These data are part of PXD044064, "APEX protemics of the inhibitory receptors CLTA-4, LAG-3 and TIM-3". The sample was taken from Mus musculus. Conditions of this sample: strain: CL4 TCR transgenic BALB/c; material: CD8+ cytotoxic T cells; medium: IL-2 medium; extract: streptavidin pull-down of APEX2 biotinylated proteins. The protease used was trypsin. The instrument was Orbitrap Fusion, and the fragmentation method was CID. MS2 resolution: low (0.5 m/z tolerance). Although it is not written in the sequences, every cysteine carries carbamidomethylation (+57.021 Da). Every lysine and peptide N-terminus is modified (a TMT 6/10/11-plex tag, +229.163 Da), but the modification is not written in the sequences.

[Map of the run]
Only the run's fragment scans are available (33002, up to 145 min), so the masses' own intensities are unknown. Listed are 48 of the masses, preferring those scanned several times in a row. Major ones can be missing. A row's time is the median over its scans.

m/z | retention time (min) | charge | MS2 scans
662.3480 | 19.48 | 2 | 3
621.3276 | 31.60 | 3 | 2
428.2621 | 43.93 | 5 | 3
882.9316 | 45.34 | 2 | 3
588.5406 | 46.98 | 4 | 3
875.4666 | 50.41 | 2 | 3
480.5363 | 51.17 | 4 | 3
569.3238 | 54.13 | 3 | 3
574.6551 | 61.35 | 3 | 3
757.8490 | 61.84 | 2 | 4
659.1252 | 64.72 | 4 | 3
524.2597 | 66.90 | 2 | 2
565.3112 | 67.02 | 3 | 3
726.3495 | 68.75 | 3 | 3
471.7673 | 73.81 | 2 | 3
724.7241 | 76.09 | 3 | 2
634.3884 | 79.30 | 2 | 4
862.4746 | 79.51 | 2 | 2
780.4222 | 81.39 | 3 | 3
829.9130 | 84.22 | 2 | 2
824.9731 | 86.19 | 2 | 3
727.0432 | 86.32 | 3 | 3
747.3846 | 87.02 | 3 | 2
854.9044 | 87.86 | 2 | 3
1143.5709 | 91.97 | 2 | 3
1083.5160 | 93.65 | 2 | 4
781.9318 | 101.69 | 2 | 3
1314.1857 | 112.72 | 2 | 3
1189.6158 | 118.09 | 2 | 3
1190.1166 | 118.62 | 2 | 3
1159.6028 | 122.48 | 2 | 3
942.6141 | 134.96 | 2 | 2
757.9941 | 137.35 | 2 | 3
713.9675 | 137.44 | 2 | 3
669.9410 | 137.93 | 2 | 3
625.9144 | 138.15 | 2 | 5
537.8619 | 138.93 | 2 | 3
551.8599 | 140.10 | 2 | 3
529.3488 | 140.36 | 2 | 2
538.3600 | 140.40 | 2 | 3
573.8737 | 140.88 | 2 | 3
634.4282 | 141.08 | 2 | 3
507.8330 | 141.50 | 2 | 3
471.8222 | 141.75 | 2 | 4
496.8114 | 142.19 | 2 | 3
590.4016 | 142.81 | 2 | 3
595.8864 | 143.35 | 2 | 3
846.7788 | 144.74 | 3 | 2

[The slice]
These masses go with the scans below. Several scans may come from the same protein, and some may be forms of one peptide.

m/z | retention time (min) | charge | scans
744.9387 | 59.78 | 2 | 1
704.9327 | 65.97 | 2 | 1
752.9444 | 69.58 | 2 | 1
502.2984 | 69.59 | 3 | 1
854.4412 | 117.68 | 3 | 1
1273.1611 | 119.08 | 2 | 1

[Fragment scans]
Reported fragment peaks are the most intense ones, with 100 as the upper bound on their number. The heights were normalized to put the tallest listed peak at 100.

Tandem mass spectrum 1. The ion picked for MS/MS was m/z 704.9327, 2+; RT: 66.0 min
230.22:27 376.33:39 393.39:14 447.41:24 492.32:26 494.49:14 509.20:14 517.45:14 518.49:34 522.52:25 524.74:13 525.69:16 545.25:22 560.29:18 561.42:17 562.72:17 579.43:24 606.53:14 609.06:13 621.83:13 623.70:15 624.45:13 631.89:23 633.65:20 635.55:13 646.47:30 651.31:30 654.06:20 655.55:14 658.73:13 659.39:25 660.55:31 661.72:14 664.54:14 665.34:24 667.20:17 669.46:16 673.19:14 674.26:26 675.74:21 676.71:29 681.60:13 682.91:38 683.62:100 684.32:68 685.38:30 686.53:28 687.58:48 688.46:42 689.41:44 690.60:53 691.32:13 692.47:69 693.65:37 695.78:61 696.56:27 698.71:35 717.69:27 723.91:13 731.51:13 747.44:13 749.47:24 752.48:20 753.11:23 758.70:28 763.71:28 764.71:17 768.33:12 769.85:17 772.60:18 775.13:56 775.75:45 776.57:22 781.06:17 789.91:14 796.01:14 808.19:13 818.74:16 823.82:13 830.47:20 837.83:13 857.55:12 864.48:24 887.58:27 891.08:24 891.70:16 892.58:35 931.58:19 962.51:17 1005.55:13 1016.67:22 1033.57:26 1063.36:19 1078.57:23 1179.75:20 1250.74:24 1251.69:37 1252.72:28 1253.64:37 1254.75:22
Assignments:
ion	m/z
y1+	376.33
y2+	447.41
y3+	518.49
y4+	646.47
y6+	830.47
y7+	931.58
y8+	1078.57
b3+	579.43
b4+	692.47
b7+	962.51
b8+	1033.57
p-H2O++	695.78
b4+ M+1	693.65
Top candidate: TFTLAQAAK
Assignment confidence: almost certain, 99%

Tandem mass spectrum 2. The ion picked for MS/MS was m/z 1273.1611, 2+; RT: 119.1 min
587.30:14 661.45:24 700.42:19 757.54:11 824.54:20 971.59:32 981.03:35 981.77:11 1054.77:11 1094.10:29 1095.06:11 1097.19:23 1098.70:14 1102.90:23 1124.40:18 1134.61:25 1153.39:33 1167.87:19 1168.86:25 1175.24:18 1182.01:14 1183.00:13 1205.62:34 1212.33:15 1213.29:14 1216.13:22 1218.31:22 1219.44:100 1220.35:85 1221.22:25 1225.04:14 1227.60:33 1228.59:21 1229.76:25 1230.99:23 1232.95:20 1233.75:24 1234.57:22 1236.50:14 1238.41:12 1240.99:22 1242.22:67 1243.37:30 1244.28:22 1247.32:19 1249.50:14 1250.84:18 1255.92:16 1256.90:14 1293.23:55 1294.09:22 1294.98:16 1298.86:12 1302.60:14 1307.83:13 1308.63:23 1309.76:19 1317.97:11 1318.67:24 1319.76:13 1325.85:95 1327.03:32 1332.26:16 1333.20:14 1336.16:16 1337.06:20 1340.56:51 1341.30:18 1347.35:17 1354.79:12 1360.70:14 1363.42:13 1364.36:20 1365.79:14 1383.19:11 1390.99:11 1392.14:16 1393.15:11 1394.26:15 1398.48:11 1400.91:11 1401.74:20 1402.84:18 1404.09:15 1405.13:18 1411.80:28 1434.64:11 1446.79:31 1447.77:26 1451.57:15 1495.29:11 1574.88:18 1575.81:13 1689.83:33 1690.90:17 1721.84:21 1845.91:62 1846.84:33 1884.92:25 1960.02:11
Assignments:
ion	m/z
y5+	661.45
y6+	824.54
y7+	971.59
y8+	1134.61
y9+	1205.62
y10+	1318.67
y11+	1447.77
y12+	1575.81
y13+	1689.83
y15+	1845.91
y18++	1094.10
b3+	587.30
b4+	700.42
b5+	757.54
b8+	1098.70
b9+	1227.60
b11+	1411.80
b12+	1574.88
b13+	1721.84
b14+	1884.92
b9+ M+1	1228.59
y10+ M+1	1319.76
y13+ M+1	1690.90
y15+ M+1	1846.84
Top candidate: EPMIGVNQELAYFYPELFR
Assignment confidence: almost certain, 99%

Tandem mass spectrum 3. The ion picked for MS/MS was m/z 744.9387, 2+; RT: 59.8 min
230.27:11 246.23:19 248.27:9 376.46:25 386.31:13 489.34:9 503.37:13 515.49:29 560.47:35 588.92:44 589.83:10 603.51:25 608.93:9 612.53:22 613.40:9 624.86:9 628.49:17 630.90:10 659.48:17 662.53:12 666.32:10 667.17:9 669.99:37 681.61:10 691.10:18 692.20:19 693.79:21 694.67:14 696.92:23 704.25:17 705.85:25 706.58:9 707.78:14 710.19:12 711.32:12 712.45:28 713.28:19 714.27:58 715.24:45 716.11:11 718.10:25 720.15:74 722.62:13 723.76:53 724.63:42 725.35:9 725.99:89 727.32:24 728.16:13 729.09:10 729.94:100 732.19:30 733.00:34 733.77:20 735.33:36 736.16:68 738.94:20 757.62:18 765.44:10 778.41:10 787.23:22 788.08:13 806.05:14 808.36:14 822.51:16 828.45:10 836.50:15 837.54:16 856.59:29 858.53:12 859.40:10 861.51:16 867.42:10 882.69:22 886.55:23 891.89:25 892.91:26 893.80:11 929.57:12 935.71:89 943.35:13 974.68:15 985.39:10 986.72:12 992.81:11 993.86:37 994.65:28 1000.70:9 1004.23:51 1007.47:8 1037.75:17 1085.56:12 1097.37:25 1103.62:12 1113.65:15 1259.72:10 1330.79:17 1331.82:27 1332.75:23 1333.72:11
Assignments:
ion	m/z
y1+	376.46
y2+	489.34
y4+	603.51
y6+	861.51
y7+	974.68
y8+	1103.62
b2+	386.31
b3+	515.49
b4+	628.49
b5+	757.62
b6+	886.55
b8+	1000.70
b9+	1113.65
p-H2O++	736.16
Top candidate: GVEIEEGGIK
Assignment confidence: almost certain, 99%

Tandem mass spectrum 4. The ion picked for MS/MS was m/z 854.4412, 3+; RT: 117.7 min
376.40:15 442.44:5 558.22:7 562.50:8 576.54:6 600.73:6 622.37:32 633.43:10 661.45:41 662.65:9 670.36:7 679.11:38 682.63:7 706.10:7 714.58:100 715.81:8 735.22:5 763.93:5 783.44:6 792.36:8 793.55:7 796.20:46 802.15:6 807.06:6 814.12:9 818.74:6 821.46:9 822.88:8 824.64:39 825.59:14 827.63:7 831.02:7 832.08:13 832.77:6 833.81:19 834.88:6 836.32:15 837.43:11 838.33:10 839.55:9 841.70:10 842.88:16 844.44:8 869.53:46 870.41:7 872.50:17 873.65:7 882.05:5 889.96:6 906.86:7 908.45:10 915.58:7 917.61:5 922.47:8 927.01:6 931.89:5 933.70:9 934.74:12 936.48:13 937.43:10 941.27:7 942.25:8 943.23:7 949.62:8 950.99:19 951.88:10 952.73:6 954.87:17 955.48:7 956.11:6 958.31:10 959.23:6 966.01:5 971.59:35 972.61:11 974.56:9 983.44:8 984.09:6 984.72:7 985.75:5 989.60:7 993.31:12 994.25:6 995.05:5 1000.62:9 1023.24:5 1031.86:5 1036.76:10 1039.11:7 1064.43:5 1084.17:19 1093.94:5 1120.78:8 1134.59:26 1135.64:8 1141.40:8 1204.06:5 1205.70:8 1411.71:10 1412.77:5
Assignments:
ion	m/z
y5+	661.45
y6+	824.64
y7+	971.59
y8+	1134.59
y9+	1205.70
b6+	872.50
b9++	622.37
b10++	679.11
b11++	714.58
b12++	796.20
b13++	869.53
b14++	950.99
b14-H2O++	942.25
y5+ M+1	662.65
y6+ M+1	825.59
b6+ M+1	873.65
y7+ M+1	972.61
y8+ M+1	1135.64
Top candidate: EPM(ox)IGVNQELAYFYPELFR
Assignment confidence: less likely, 35%

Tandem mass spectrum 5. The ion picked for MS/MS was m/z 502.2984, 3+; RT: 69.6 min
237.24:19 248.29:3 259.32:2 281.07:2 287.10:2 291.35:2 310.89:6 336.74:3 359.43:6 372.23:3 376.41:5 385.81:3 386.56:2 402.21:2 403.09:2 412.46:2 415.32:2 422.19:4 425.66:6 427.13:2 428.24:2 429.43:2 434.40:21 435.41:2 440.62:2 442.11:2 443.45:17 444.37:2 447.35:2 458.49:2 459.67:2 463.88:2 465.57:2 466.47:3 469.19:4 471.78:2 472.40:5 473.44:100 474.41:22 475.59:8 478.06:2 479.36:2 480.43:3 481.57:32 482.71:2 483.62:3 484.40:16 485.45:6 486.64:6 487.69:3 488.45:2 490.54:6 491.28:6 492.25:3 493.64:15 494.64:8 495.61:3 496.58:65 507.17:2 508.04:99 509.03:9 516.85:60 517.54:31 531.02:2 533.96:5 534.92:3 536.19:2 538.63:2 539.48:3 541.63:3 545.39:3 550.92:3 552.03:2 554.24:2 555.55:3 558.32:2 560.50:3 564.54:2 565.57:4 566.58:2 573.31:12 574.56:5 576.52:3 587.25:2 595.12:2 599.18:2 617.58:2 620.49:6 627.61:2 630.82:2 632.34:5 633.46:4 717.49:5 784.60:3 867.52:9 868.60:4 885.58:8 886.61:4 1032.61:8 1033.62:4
Assignments:
ion	m/z
y1+	376.41
y2+	473.44
y2++	237.24
y3+	620.49
y7++	517.54
b2+	472.40
b3+	573.31
b5+	784.60
b6+	885.58
b6++	443.45
b7+	1032.61
b7++	516.85
b6-H2O+	867.52
b6-H2O++	434.40
b7-H2O++	508.04
a3+	545.39
p-H2O+++	496.58
y2+ M+1	474.41
b6-H2O+ M+1	868.60
b6+ M+1	886.61
Top candidate: LETPNTFPK
Assignment confidence: almost certain, 98%

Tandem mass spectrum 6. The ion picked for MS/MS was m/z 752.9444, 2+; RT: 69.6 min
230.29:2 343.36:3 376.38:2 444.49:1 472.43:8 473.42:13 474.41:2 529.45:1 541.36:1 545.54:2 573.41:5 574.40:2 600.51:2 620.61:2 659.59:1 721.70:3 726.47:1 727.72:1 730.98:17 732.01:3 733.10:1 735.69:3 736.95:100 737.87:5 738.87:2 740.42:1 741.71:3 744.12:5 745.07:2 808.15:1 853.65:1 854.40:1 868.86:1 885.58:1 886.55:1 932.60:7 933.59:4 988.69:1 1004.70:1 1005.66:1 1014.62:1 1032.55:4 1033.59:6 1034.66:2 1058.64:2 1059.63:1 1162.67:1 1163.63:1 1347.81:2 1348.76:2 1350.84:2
The same neutral mass as scan 5, in a different charge state and at about the same time. Recurring here: that scan's b2+, b3+, b7+ and y2+.
Assignments:
ion	m/z
y2+	473.42
y4+	721.70
y6+	932.60
y7+	1033.59
b1+	343.36
b2+	472.43
b3+	573.41
b7+	1032.55
p-H2O++	744.12
y2+ M+1	474.41
b3+ M+1	574.40
y6+ M+1	933.59
y7+ M+1	1034.66
Top candidate: LETPNTFPK
Assignment confidence: almost certain, 99%

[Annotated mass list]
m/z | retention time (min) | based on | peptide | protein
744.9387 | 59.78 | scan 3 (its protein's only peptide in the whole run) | GVEIEEGGIK | Septin1 (rests on one peptide)
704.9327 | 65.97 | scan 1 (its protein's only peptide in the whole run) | TFTLAQAAK | Helz (rests on one peptide)
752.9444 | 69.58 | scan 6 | LETPNTFPK | Nolc1
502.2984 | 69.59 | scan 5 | LETPNTFPK | Nolc1
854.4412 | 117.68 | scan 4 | EPM(ox)IGVNQELAYFYPELFR (only a guess) | CSN1S1 of Bos taurus, a contaminant, if the peptide is right
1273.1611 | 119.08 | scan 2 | EPMIGVNQELAYFYPELFR | CSN1S1 of Bos taurus, a contaminant